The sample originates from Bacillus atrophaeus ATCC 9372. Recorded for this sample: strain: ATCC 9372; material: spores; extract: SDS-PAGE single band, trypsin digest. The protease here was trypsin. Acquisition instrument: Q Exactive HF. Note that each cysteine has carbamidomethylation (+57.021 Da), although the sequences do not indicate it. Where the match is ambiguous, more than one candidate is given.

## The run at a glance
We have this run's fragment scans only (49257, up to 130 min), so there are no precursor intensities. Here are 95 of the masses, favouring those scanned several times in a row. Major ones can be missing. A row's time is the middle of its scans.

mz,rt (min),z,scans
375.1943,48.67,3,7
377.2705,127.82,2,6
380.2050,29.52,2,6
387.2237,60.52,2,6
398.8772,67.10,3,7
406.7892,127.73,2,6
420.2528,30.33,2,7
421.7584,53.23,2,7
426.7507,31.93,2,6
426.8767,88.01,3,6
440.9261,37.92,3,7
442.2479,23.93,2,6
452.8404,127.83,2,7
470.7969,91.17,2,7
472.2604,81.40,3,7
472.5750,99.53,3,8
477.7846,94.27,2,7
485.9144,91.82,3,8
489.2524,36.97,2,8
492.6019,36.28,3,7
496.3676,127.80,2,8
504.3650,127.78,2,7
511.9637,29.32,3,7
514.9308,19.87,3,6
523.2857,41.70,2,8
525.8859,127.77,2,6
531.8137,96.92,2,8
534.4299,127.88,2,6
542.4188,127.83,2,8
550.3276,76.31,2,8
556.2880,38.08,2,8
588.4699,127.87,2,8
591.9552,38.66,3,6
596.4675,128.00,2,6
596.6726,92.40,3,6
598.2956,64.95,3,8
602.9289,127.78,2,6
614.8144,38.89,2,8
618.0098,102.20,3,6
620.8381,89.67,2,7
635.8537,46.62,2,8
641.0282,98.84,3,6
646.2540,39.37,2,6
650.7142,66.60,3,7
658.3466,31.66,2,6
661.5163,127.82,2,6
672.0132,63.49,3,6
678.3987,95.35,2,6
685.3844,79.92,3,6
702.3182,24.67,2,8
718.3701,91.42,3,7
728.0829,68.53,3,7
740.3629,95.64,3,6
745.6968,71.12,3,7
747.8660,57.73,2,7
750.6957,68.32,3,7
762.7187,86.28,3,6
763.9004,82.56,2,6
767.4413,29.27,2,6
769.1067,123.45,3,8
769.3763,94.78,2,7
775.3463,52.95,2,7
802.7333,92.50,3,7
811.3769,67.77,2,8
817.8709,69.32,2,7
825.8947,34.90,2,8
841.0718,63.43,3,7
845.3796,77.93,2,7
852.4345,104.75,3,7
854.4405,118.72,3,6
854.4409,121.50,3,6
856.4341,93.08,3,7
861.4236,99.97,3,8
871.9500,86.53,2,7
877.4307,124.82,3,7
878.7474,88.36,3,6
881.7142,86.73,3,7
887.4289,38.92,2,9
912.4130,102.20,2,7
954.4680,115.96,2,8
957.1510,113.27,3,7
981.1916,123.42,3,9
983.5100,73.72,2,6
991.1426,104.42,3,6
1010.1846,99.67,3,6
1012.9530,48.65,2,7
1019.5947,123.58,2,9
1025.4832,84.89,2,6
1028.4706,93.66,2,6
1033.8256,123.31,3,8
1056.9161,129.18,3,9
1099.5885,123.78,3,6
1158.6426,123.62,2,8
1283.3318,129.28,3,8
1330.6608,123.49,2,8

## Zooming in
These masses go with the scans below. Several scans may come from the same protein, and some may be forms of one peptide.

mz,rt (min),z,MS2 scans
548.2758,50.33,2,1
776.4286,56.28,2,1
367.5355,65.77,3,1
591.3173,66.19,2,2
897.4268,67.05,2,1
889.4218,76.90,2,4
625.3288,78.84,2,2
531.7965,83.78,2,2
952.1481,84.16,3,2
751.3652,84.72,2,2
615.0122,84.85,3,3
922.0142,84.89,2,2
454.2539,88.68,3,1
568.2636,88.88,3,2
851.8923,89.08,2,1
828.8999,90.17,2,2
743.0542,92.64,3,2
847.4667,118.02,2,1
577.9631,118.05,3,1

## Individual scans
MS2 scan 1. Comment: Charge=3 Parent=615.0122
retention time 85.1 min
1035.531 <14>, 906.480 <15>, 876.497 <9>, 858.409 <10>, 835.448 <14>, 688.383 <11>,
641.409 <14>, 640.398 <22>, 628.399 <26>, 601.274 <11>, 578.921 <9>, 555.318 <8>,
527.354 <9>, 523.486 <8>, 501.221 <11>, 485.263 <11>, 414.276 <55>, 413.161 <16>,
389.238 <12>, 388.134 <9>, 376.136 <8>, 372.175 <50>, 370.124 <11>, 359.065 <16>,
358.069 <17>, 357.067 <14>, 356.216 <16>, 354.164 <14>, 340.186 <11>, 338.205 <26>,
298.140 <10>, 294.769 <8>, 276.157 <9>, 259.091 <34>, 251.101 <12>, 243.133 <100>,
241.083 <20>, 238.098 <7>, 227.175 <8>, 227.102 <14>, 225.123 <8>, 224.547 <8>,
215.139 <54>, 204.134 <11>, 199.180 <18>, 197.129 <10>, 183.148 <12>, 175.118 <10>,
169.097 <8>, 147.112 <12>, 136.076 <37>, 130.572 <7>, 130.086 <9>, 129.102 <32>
Annotation:
- 147.112: y1 +K
- 204.134: y2 +G
- 414.276: y4 +PI
- 527.354: y5 +L
- 628.399: y6 +T
- 906.480: y8 +DY
- 1035.531: y9 +E
- 227.175: b2 +LI
- 640.398: b6
- 129.102: y1-18
- 130.086: y1-17
- 199.180: a2
- 298.140: int. PAE
- 136.076: immonium Y
Top hit: LIKGEVPAEDYTLPIGK 99%

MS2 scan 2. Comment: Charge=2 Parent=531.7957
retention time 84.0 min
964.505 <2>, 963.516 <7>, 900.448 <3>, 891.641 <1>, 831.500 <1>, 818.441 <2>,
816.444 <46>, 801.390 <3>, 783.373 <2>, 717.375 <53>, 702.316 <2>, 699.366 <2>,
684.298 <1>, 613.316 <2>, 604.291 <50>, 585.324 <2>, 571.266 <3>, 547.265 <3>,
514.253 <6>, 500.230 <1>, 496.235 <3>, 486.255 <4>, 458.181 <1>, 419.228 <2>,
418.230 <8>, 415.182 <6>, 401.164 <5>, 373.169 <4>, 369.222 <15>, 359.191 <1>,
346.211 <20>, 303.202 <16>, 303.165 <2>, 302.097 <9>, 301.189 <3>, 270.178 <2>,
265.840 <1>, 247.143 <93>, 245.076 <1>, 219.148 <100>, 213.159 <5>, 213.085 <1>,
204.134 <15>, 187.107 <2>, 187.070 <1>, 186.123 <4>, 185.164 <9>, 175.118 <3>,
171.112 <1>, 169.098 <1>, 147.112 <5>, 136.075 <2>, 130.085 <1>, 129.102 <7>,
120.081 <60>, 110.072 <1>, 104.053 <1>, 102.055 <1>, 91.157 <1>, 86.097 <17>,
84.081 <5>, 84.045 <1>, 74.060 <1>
Annotation:
- 147.112: y1 +K
- 204.134: y2 +G
- 303.202: y3 +V
- 418.230: y4 +D
- 547.265: y5 +E
- 604.291: y6 +G
- 717.375: y7 +L
- 359.191: y7^2
- 816.444: y8 +V
- 963.516: y9 +F
- 247.143: b2 +VF
- 346.211: b3 +V
- 129.102: y1-18
- 130.085: y1-17
- 186.123: y2-18
- 187.107: y2-17
- 699.366: y7-18
- 219.148: a2
- 171.112: int. LG
- 185.164: int. VL-28
- 187.070: int. GE
- 213.159: int. VL
- 245.076: int. ED
- 270.178: int. VLG
- 302.097: int. GED
- 401.164: int. GEDV
- 415.182: int. LGED
- 84.045: immonium E-18
- 84.081: immonium K-17
- 86.097: immonium L/I
- 102.055: immonium E
- 120.081: immonium F
Top hit: VFVLGEDVGK 99%

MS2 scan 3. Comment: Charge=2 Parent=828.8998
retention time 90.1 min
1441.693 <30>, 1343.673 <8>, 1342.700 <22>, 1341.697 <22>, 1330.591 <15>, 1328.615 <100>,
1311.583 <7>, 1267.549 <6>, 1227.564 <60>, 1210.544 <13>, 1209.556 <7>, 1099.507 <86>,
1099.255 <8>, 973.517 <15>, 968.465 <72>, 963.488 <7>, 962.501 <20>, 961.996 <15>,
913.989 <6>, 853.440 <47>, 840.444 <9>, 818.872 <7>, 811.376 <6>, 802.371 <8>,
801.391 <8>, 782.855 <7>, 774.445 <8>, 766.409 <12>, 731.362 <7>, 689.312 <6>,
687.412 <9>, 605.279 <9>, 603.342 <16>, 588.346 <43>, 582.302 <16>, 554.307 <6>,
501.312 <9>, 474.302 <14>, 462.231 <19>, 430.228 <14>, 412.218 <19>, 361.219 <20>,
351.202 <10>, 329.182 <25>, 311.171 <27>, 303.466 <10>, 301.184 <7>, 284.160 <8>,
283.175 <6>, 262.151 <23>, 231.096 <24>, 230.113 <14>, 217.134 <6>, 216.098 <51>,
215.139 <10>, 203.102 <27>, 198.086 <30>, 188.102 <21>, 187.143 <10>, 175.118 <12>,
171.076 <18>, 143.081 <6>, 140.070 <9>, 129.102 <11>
Annotation:
- 175.118: y1 +R
- 262.151: y2 +S
- 361.219: y3 +V
- 474.302: y4 +L
- 603.342: y5 +E
- 766.409: y6 +Y
- 853.440: y7 +S
- 968.465: y8 +D
- 1099.507: y9 +M
- 1227.564: y10 +Q
- 1328.615: y11 +T
- 1441.693: y12 +L
- 216.098: b2 +NT
- 329.182: b3 +L
- 430.228: b4 +T
- 1209.556: y10-18
- 1210.544: y10-17
- 605.279: y10-18^2
- 1311.583: y11-17
- 198.086: b2-18
- 311.171: b3-18
- 412.218: b4-18
- 188.102: a2
- 301.184: a3
- 187.143: int. TL-28
- 215.139: int. TL
- 230.113: int. TQ
Top hit: NTLTQMDSYELVSR 99%

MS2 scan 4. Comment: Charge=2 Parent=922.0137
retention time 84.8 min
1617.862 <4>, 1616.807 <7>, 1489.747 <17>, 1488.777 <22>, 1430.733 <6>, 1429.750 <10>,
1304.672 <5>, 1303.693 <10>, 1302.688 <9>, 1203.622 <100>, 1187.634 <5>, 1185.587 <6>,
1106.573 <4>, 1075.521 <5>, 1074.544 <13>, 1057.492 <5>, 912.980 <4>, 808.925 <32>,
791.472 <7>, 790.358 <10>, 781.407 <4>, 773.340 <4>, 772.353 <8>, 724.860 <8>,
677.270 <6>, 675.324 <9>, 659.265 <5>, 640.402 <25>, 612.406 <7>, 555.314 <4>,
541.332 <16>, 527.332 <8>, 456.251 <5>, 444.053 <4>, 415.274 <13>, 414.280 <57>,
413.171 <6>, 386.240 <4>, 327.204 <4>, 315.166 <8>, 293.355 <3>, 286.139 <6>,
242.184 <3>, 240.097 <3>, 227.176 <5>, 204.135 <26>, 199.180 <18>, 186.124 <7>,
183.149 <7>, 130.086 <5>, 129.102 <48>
The same neutral mass as scan 1, in a different charge state and at about the same time. Shared peaks include scan 1's b2, b6 and y2.
Annotation:
- 204.135: y2 +GK
- 791.472: y7
- 1106.573: y10 +AED
- 1203.622: y11 +P
- 1302.688: y12 +V
- 1488.777: y14 +GE
- 808.925: y15^2 +K
- 227.176: b2 +LI
- 541.332: b5 +KGE
- 640.402: b6 +V
- 1429.750: b13
- 129.102: y1-18
- 130.086: y1-17
- 186.124: y2-18
- 199.180: a2
- 612.406: a6
- 242.184: int. IK
- 286.139: int. GEV
- 315.166: int. KGE
- 1303.693: y12 isotope
Top hit: LIKGEVPAEDYTLPIGK 99%

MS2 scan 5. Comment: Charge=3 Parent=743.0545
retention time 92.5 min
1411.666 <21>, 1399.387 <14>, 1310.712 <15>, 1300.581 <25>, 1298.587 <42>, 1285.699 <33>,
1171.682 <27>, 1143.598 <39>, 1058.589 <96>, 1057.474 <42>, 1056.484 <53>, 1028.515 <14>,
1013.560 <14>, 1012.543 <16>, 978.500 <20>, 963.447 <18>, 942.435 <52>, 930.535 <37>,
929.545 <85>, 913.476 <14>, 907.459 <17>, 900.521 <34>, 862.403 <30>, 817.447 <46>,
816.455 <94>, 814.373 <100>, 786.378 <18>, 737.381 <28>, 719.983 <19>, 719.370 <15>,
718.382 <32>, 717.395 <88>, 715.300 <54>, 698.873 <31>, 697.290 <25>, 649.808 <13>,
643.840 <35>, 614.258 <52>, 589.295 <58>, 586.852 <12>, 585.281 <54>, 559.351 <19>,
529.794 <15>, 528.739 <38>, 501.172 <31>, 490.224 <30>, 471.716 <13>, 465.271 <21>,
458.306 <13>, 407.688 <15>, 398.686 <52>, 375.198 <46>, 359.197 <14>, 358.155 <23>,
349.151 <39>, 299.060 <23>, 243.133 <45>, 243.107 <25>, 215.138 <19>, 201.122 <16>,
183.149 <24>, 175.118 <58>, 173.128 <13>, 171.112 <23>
Annotation: none
Top hit: no peptide assigned

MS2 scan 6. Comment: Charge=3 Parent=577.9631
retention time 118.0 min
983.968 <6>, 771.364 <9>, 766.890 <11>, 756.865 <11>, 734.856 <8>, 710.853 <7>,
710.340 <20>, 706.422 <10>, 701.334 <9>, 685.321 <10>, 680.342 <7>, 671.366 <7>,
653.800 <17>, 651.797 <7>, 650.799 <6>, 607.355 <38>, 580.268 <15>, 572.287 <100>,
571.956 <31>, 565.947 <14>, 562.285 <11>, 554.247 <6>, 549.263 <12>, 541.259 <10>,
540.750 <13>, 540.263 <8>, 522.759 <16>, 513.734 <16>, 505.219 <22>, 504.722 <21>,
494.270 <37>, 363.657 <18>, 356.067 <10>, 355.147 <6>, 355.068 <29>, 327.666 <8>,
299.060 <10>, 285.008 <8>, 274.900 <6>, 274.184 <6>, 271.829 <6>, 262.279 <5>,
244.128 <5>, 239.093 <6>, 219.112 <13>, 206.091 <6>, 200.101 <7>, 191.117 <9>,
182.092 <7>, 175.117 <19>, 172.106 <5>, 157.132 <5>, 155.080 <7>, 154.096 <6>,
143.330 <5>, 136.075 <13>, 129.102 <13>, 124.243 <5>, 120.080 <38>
Annotation:
- 175.117: y1 +R
- 494.270: y4 +GVY
- 607.355: y5 +L
- 706.422: y6 +V
- 580.268: y10^2
- 653.800: y11^2 +F
- 710.340: y12^2 +L
- 766.890: y13^2 +I
- 200.101: b2 +QA
- 701.334: y12-18^2
- 182.092: b2-18
- 172.106: a2
- 571.956: p-18^3
- 572.287: p-17^3
- 120.080: immonium F
- 136.075: immonium Y
Top hit: QAILFDVSNVLGVYR and a calcium ion in place of two protons (+37.947 Da), position not fixed by the fragments 90%

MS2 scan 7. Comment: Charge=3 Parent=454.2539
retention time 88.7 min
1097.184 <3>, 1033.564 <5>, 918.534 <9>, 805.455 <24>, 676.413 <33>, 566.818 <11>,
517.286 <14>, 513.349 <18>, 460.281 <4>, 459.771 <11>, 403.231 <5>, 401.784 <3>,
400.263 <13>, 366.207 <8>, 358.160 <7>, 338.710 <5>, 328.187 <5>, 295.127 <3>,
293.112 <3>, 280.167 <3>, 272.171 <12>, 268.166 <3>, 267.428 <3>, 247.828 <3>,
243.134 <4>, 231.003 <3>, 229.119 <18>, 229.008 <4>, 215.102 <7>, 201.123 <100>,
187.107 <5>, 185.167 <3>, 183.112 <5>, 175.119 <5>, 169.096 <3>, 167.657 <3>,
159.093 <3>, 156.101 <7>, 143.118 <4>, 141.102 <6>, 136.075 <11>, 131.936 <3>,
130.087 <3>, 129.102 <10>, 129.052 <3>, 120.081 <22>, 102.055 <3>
Annotation:
- 175.119: y1 +R
- 272.171: y2 +P
- 400.263: y3 +K
- 513.349: y4 +I
- 676.413: y5 +Y
- 338.710: y5^2
- 805.455: y6 +E
- 403.231: y6^2
- 918.534: y7 +I
- 459.771: y7^2
- 1033.564: y8 +D
- 517.286: y8^2
- 566.818: y9^2 +V
- 229.119: b2 +DI
- 328.187: b3 +V
- 201.123: a2
- 187.107: int. VD-28
- 215.102: int. VD
- 243.134: int. IE
- 293.112: int. EY
- 358.160: int. DIE
- 102.055: immonium E
- 136.075: immonium Y
Top hit: DIVDIEYIKPR 99%

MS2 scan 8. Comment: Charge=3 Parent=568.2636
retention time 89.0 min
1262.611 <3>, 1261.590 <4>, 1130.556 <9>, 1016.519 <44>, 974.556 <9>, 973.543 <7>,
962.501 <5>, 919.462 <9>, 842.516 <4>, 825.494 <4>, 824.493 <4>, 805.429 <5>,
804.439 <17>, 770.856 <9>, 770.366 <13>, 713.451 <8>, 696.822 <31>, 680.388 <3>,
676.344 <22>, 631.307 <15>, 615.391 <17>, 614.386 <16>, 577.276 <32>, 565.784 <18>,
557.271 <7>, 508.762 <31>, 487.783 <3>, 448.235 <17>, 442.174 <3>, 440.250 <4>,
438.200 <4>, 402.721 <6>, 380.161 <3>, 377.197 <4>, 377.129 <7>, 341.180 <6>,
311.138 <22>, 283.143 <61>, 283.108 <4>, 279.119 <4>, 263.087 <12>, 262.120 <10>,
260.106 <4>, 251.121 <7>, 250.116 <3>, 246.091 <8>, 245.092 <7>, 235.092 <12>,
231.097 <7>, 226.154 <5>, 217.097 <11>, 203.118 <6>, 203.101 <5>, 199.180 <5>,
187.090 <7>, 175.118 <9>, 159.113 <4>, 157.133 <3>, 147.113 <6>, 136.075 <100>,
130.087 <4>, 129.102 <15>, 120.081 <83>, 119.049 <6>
Annotation:
- 175.118: y1 +R
- 377.197: y3 +AM
- 448.235: y4 +A
- 577.276: y5 +E
- 676.344: y6 +V
- 804.439: y7 +K
- 402.721: y7^2
- 919.462: y8 +D
- 1016.519: y9 +P
- 508.762: y9^2
- 1130.556: y10 +N
- 565.784: y10^2
- 1261.590: y11 +M
- 631.307: y11^2
- 696.822: y12^2 +M
- 770.366: y13^2 +F
- 311.138: b2 +YF
- 442.174: b3 +M
- 557.271: y10-17^2
- 283.143: a2
- 235.092: int. MM-28
- 246.091: int. MN
- 263.087: int. MM
- 341.180: int. PDK
- 377.129: int. MMN
- 440.250: int. PDKV
- 120.081: immonium F
- 136.075: immonium Y
Top hit: YFMMNPDKVEAAMR 99%

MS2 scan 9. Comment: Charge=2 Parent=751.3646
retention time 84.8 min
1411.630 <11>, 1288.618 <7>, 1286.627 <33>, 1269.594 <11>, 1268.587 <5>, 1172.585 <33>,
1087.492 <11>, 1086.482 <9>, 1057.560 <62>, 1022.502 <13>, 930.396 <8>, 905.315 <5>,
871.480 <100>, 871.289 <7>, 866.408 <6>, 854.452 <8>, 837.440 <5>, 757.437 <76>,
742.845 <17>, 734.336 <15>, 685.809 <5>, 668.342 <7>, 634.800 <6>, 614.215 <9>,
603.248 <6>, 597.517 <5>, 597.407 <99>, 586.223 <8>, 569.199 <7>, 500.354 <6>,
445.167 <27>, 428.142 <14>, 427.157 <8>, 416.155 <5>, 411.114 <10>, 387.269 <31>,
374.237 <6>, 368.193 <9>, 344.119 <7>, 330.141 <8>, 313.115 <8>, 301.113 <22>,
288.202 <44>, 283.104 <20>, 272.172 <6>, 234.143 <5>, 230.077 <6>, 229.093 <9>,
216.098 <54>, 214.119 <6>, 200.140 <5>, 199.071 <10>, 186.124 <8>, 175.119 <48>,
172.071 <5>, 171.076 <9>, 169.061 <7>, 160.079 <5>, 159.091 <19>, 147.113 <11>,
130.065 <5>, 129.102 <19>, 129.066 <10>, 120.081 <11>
Annotation:
- 175.119: y1 +R
- 288.202: y2 +I
- 387.269: y3 +V
- 500.354: y4 +I
- 597.407: y5 +P
- 757.437: y6 +C
- 871.480: y7 +N
- 1057.560: y8 +W
- 1172.585: y9 +D
- 1286.627: y10 +N
- 216.098: b2 +TN
- 330.141: b3 +N
- 445.167: b4 +D
- 905.315: b7 +WNC
- 854.452: y7-17
- 1269.594: y10-17
- 199.071: b2-17
- 313.115: b3-17
- 427.157: b4-18
- 428.142: b4-17
- 614.215: b5-17
- 742.845: p-17^2
- 229.093: int. NN
- 230.077: int. ND
- 344.119: int. NND
- 416.155: int. NDW
- 159.091: immonium W
Top hit: TNNDWNCPIVIR 99%

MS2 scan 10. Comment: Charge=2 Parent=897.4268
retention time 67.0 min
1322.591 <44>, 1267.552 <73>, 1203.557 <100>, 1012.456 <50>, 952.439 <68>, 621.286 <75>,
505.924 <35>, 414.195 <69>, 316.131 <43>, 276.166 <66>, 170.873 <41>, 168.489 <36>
Annotation:
- 621.286: y5
- 952.439: y8 +PYA
- 1267.552: y11 +PAM[Oxidation]
- 316.131: int. PAM[Oxidation]
Top hit: LAGADVPAM[Oxidation]PYAPTM[Oxidation]EK 60%

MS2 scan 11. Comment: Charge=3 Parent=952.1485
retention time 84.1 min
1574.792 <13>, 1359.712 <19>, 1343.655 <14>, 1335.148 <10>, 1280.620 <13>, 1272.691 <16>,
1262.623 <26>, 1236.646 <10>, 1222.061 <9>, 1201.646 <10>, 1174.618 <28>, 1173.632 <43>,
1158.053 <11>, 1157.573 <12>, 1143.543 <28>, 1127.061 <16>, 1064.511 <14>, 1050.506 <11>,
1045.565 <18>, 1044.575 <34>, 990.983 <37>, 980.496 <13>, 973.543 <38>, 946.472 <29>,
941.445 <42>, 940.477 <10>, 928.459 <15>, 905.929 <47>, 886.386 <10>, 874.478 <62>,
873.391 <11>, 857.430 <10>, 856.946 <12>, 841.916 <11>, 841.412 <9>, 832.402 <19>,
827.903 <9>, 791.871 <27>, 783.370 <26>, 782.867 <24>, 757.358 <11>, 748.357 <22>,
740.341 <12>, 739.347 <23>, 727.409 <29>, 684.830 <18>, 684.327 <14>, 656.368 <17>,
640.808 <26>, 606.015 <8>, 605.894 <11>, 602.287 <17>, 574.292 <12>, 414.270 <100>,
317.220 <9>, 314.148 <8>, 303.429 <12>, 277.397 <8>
Annotation:
- 317.220: y3 +GLK
- 414.270: y4 +P
- 656.368: y6 +NQ
- 727.409: y7 +A
- 874.478: y8 +F
- 973.543: y9 +V
- 1044.575: y10 +A
- 1173.632: y11 +E
- 1272.691: y12 +V
- 1359.712: y13 +S
- 1574.792: y15 +SQ
- 1127.061: y21^2
- 1343.655: y26^2
- 928.459: y27^3 +P
- 602.287: b7
- 739.347: b8 +H
- 980.496: b11 +GAL
- 1143.543: b12 +Y
- 1280.620: b13 +H
- 640.808: b13^2
- 684.327: b14^2 +S
- 748.357: b15^2 +Q
- 791.871: b16^2 +S
- 841.412: b17^2 +V
- 905.929: b18^2 +E
- 941.445: b19^2 +A
- 990.983: b20^2 +V
- 1064.511: b21^2 +F
- 1335.148: y26-17^2
- 314.148: b3-18
- 1262.623: b13-18
- 782.867: b16-18^2
- 783.370: b16-17^2
- 832.402: b17-18^2
- 946.472: p-17^3
- 684.830: b14^2 isotope
- 841.916: b17^2 isotope
Top hit: APYGGGVHGALYHSQSVEAVFANQPGLK 99%

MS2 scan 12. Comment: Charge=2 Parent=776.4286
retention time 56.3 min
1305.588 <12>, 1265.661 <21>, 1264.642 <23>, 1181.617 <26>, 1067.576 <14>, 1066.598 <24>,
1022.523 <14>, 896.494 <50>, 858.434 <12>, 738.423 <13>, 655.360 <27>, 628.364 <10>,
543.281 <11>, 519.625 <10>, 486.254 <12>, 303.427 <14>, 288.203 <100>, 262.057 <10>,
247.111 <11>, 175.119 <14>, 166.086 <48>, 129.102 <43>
Annotation:
- 175.119: y1 +R
- 288.203: y2 +L
- 738.423: y6
- 896.494: y8 +SA
- 1066.598: y10 +GI
- 1181.617: y11 +D
- 655.360: y12^2 +K
- 486.254: b4
- 543.281: b5 +G
- 1264.642: b12
Top hit: LEKDGISAHVVDLR 99%

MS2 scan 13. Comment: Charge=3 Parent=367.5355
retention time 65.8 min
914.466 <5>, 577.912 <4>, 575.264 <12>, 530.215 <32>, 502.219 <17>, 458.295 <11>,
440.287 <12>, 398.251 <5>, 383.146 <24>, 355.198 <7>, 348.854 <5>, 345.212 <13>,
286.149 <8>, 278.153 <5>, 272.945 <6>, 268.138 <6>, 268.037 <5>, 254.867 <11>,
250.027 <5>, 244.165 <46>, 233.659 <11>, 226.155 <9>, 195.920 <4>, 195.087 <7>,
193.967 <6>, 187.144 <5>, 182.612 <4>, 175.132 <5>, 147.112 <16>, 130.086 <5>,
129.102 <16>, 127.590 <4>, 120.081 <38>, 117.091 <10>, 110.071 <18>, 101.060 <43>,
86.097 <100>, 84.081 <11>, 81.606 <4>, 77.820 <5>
Annotation:
- 147.112: y1 +K
- 244.165: y2 +P
- 345.212: y3 +T
- 458.295: y4 +L
- 195.087: b2 +HG
- 383.146: b4 +MG
- 530.215: b5 +F
- 129.102: y1-18
- 130.086: y1-17
- 226.155: y2-18
- 440.287: y4-18
- 502.219: a5
- 84.081: immonium K-17
- 86.097: immonium L/I
- 110.071: immonium H
- 120.081: immonium F
Top hit: HGMGFILTPK 99%

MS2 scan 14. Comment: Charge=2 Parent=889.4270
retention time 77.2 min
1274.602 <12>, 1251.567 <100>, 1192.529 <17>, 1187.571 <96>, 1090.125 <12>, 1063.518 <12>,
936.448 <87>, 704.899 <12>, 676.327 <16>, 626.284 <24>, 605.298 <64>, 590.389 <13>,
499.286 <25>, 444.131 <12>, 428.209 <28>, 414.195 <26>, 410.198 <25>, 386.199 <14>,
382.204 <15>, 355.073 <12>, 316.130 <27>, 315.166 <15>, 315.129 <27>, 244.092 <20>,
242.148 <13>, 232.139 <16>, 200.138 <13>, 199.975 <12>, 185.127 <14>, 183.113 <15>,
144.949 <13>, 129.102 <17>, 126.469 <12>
Annotation:
- 605.298: y5
- 676.327: y6 +A
- 936.448: y8 +PY
- 1251.567: y11 +PAM[Oxidation]
- 626.284: y11^2
- 185.127: b2 +LA
- 242.148: b3 +G
- 428.209: b5 +AD
- 129.102: y1-18
- 1187.571: y11-64
- 410.198: b5-18
- 244.092: int. GAD
- 315.129: int. AGAD
- 316.130: int. PAM[Oxidation]
Top hit: LAGADVPAM[Oxidation]PYAPTMEK 90%

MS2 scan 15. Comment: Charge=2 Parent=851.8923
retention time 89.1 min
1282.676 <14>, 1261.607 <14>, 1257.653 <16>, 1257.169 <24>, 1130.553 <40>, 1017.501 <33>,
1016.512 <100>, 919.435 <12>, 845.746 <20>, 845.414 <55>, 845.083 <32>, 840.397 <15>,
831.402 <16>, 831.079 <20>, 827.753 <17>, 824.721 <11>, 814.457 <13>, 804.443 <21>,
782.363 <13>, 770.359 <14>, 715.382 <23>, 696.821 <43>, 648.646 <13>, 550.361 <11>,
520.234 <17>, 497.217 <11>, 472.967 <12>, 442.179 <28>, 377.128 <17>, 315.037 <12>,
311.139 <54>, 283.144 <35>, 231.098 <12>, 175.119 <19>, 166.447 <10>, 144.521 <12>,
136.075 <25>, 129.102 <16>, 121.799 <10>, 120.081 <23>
The same neutral mass as scan 8, at another charge and at about the same time. Shared peaks include that scan's b3, y1, y7, y9, y10, y11, y12^2 and y13^2.
Annotation:
- 175.119: y1 +R
- 804.443: y7
- 1016.512: y9 +PD
- 1130.553: y10 +N
- 1261.607: y11 +M
- 696.821: y12^2 +M
- 770.359: y13^2 +F
- 311.139: b2 +YF
- 442.179: b3 +M
- 283.144: a2
- 377.128: int. MMN
- 120.081: immonium F
- 136.075: immonium Y
Top hit: YFMMNPDKVEAAMR 99%

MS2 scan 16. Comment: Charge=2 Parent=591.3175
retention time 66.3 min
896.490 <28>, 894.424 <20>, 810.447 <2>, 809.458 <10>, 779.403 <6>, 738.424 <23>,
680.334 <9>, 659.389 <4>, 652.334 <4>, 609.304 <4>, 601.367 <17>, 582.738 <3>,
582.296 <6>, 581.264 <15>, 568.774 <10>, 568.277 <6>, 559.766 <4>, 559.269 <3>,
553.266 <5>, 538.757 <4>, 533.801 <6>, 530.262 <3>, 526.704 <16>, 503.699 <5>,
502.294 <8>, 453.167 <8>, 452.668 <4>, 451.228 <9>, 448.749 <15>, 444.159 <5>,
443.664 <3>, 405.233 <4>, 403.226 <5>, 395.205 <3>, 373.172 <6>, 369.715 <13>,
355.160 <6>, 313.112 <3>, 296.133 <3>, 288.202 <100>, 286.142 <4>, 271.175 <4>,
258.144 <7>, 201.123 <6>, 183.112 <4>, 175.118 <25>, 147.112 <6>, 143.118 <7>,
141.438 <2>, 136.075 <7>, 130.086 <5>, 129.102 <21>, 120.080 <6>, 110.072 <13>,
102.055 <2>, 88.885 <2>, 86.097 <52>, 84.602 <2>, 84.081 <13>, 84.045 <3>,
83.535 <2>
Against scan 12, the neutral mass is about 370.22 Da lighter. Recurring here: that scan's y1, y2, y6 and y8. Shifted by that mass: that scan's b12 to 894.424 (b9 here).
Annotation:
- 175.118: y1 +R
- 288.202: y2 +L
- 403.226: y3 +D
- 502.294: y4 +V
- 601.367: y5 +V
- 738.424: y6 +H
- 369.715: y6^2
- 809.458: y7 +A
- 405.233: y7^2
- 896.490: y8 +S
- 448.749: y8^2
- 533.801: y10^2 +GI
- 286.142: b3 +DGI
- 373.172: b4 +S
- 581.264: b6 +AH
- 680.334: b7 +V
- 779.403: b8 +V
- 894.424: b9 +D
- 271.175: y2-17
- 355.160: b4-18
- 258.144: a3
- 652.334: a7
- 183.112: int. IS-18
- 201.123: int. IS
- 296.133: int. SAH
- 451.228: int. HVVD
- 86.097: immonium L/I
- 110.072: immonium H
Top hit: DGISAHVVDLR 99%

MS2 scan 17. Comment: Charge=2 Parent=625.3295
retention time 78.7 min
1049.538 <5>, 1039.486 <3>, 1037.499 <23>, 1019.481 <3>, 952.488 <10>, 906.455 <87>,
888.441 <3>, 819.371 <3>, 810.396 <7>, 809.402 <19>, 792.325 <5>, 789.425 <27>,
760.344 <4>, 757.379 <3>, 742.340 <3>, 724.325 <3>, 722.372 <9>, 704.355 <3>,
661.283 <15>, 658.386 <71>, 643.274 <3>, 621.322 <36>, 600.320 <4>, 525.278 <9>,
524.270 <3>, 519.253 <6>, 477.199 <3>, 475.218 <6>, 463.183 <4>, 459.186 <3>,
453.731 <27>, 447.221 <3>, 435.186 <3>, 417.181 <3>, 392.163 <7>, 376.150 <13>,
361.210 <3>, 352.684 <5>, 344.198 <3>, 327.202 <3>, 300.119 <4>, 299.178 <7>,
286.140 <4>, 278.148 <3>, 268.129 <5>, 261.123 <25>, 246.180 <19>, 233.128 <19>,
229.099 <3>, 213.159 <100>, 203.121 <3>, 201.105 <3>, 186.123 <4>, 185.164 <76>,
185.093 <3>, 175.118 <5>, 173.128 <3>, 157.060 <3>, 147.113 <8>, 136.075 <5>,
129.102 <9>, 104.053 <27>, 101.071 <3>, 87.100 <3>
Annotation:
- 147.113: y1 +K
- 246.180: y2 +V
- 361.210: y3 +D
- 524.270: y4 +Y
- 621.322: y5 +P
- 722.372: y6 +T
- 809.402: y7 +S
- 906.455: y8 +P
- 453.731: y8^2
- 1037.499: y9 +M
- 519.253: y9^2
- 213.159: b2 +IV
- 344.198: b3 +M
- 129.102: y1-18
- 704.355: y6-18
- 352.684: y6-18^2
- 888.441: y8-18
- 1019.481: y9-18
- 185.164: a2
- 185.093: int. PS
- 201.105: int. MP-28
- 229.099: int. MP
- 233.128: int. PY-28
- 261.123: int. PY
- 268.129: int. PST-18
- 286.140: int. PST
- 376.150: int. PYD
- 417.181: int. MPST
- 475.218: int. PYDV
- 477.199: int. TPYD
- 661.283: int. PSTPYD
- 104.053: immonium M
- 136.075: immonium Y
Top hit: IVMPSTPYDVK 99%
Another precursor seems to contribute: SDPYMPLSSVR [z=2] - y1 175.118, b3 300.119, b4 463.183, y6 658.386, y7 789.425, y8 952.488, y9 1049.538

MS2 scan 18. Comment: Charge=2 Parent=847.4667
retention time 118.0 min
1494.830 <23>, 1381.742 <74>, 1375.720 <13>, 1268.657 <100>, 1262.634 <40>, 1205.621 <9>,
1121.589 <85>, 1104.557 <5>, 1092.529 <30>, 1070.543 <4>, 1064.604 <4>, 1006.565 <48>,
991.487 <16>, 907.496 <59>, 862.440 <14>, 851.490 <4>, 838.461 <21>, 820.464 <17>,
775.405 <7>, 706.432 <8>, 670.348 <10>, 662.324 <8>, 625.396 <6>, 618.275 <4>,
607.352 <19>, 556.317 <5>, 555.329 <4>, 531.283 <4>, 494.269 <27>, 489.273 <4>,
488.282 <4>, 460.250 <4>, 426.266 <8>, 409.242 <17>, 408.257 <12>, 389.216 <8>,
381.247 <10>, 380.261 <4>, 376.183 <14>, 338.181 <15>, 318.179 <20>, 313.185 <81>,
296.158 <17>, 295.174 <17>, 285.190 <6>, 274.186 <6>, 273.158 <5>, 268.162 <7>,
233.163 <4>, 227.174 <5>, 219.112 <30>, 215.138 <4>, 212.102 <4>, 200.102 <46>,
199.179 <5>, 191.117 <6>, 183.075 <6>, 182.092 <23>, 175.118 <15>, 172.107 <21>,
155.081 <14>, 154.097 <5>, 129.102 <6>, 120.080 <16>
Relative to scan 6, this peptide measures about 37.95 Da lighter. Shared peaks include that scan's b2, y1, y4 and y5.
Annotation:
- 175.118: y1 +R
- 338.181: y2 +Y
- 494.269: y4 +GV
- 607.352: y5 +L
- 820.464: y7 +NV
- 907.496: y8 +S
- 1006.565: y9 +V
- 1121.589: y10 +D
- 1268.657: y11 +F
- 1381.742: y12 +L
- 1494.830: y13 +I
- 200.102: b2 +QA
- 313.185: b3 +I
- 426.266: b4 +L
- 1104.557: y10-17
- 182.092: b2-18
- 183.075: b2-17
- 295.174: b3-18
- 296.158: b3-17
- 408.257: b4-18
- 409.242: b4-17
- 555.329: b5-18
- 670.348: b6-18
- 1070.543: b10-17
- 172.107: a2
- 285.190: a3
- 838.461: p-18^2
- 199.179: int. IL-28
- 227.174: int. IL
- 376.183: int. LFD
- 120.080: immonium F
Top hit: QAILFDVSNVLGVYR 99%

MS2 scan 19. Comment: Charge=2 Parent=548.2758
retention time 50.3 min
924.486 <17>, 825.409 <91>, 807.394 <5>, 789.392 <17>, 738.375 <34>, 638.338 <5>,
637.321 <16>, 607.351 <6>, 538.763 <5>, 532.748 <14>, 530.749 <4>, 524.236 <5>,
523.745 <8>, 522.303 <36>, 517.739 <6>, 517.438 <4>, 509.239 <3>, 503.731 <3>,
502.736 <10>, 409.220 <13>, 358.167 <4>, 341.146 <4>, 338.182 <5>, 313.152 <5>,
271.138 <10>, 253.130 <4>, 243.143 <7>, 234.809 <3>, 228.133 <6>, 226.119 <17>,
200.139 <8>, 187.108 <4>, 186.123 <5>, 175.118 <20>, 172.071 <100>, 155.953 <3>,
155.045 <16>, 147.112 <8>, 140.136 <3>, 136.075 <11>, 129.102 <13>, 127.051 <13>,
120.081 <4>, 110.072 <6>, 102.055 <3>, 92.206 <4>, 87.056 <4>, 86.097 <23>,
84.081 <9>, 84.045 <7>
Annotation:
- 175.118: y1 +R
- 338.182: y2 +Y
- 409.220: y3 +A
- 522.303: y4 +L
- 637.321: y5 +D
- 738.375: y6 +T
- 825.409: y7 +S
- 924.486: y8 +V
- 172.071: b2 +GN
- 271.138: b3 +V
- 358.167: b4 +S
- 807.394: y7-18
- 155.045: b2-17
- 253.130: b3-18
- 341.146: b4-17
- 243.143: a3
- 187.108: int. VS
- 86.097: immonium L/I
- 87.056: immonium N
- 136.075: immonium Y
Top hit: GNVSTDLAYR 99%

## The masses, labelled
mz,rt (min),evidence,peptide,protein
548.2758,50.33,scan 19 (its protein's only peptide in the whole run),GNVSTDLAYR,"Cytochrome c oxidase, subunit IVB (A0ABM5LVW6) (rests on one peptide)"
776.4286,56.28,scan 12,LEKDGISAHVVDLR,Branched-chain alpha-keto acid dehydrogenase E1 subunit (A0ABM5LYK0)
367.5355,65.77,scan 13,HGMGFILTPK,YIEGIA domain-containing protein (A0ABN3ZDC6)
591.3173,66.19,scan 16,DGISAHVVDLR,Branched-chain alpha-keto acid dehydrogenase E1 subunit (A0ABM5LYK0)
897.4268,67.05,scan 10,LAGADVPAM[Oxidation]PYAPTM[Oxidation]EK (uncertain),"Branched-chain alpha-keto acid dehydrogenase E1 subunit (A0ABM5LYK0), if the peptide is right"
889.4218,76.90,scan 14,LAGADVPAM[Oxidation]PYAPTMEK,Branched-chain alpha-keto acid dehydrogenase E1 subunit (A0ABM5LYK0)
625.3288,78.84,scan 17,IVMPSTPYDVK,Branched-chain alpha-keto acid dehydrogenase E1 subunit (A0ABM5LYK0)
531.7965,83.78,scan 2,VFVLGEDVGK,Branched-chain alpha-keto acid dehydrogenase E1 subunit (A0ABM5LYK0)
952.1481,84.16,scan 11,APYGGGVHGALYHSQSVEAVFANQPGLK,Branched-chain alpha-keto acid dehydrogenase E1 subunit (A0ABM5LYK0)
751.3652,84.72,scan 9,TNNDWNCPIVIR,Branched-chain alpha-keto acid dehydrogenase E1 subunit (A0ABM5LYK0)
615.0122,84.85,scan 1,LIKGEVPAEDYTLPIGK,Branched-chain alpha-keto acid dehydrogenase E1 subunit (A0ABM5LYK0)
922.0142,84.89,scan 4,LIKGEVPAEDYTLPIGK,Branched-chain alpha-keto acid dehydrogenase E1 subunit (A0ABM5LYK0)
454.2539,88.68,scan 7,DIVDIEYIKPR,YIEGIA domain-containing protein (A0ABN3ZDC6)
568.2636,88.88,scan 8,YFMMNPDKVEAAMR,Branched-chain alpha-keto acid dehydrogenase E1 subunit (A0ABM5LYK0)
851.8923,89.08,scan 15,YFMMNPDKVEAAMR,Branched-chain alpha-keto acid dehydrogenase E1 subunit (A0ABM5LYK0)
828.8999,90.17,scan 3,NTLTQMDSYELVSR,YIEGIA domain-containing protein (A0ABN3ZDC6)
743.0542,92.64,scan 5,not assigned,-
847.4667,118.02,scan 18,QAILFDVSNVLGVYR,YIEGIA domain-containing protein (A0ABN3ZDC6)
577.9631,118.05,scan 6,"QAILFDVSNVLGVYR and a calcium ion in place of two protons (+37.947 Da), position not fixed by the fragments",YIEGIA domain-containing protein (A0ABN3ZDC6)

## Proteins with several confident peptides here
- Scans 1, 2, 4, 8, 9, 11, 12, 14, 15, 16 and 17: 9 peptides of Branched-chain alpha-keto acid dehydrogenase E1 subunit (BATR1942_10325, A0ABM5LYK0). These scans cover residues 24-33, 105-155, 179-195, 224-237 and 292-322 of its 327 residues. Scan 10 may belong here too.
- Scans 3, 6, 7, 13 and 18: 4 peptides of YIEGIA domain-containing protein (BATR1942_09300, A0ABN3ZDC6). These scans cover residues 85-98, 158-168, 196-205 and 220-234 of its 297 residues.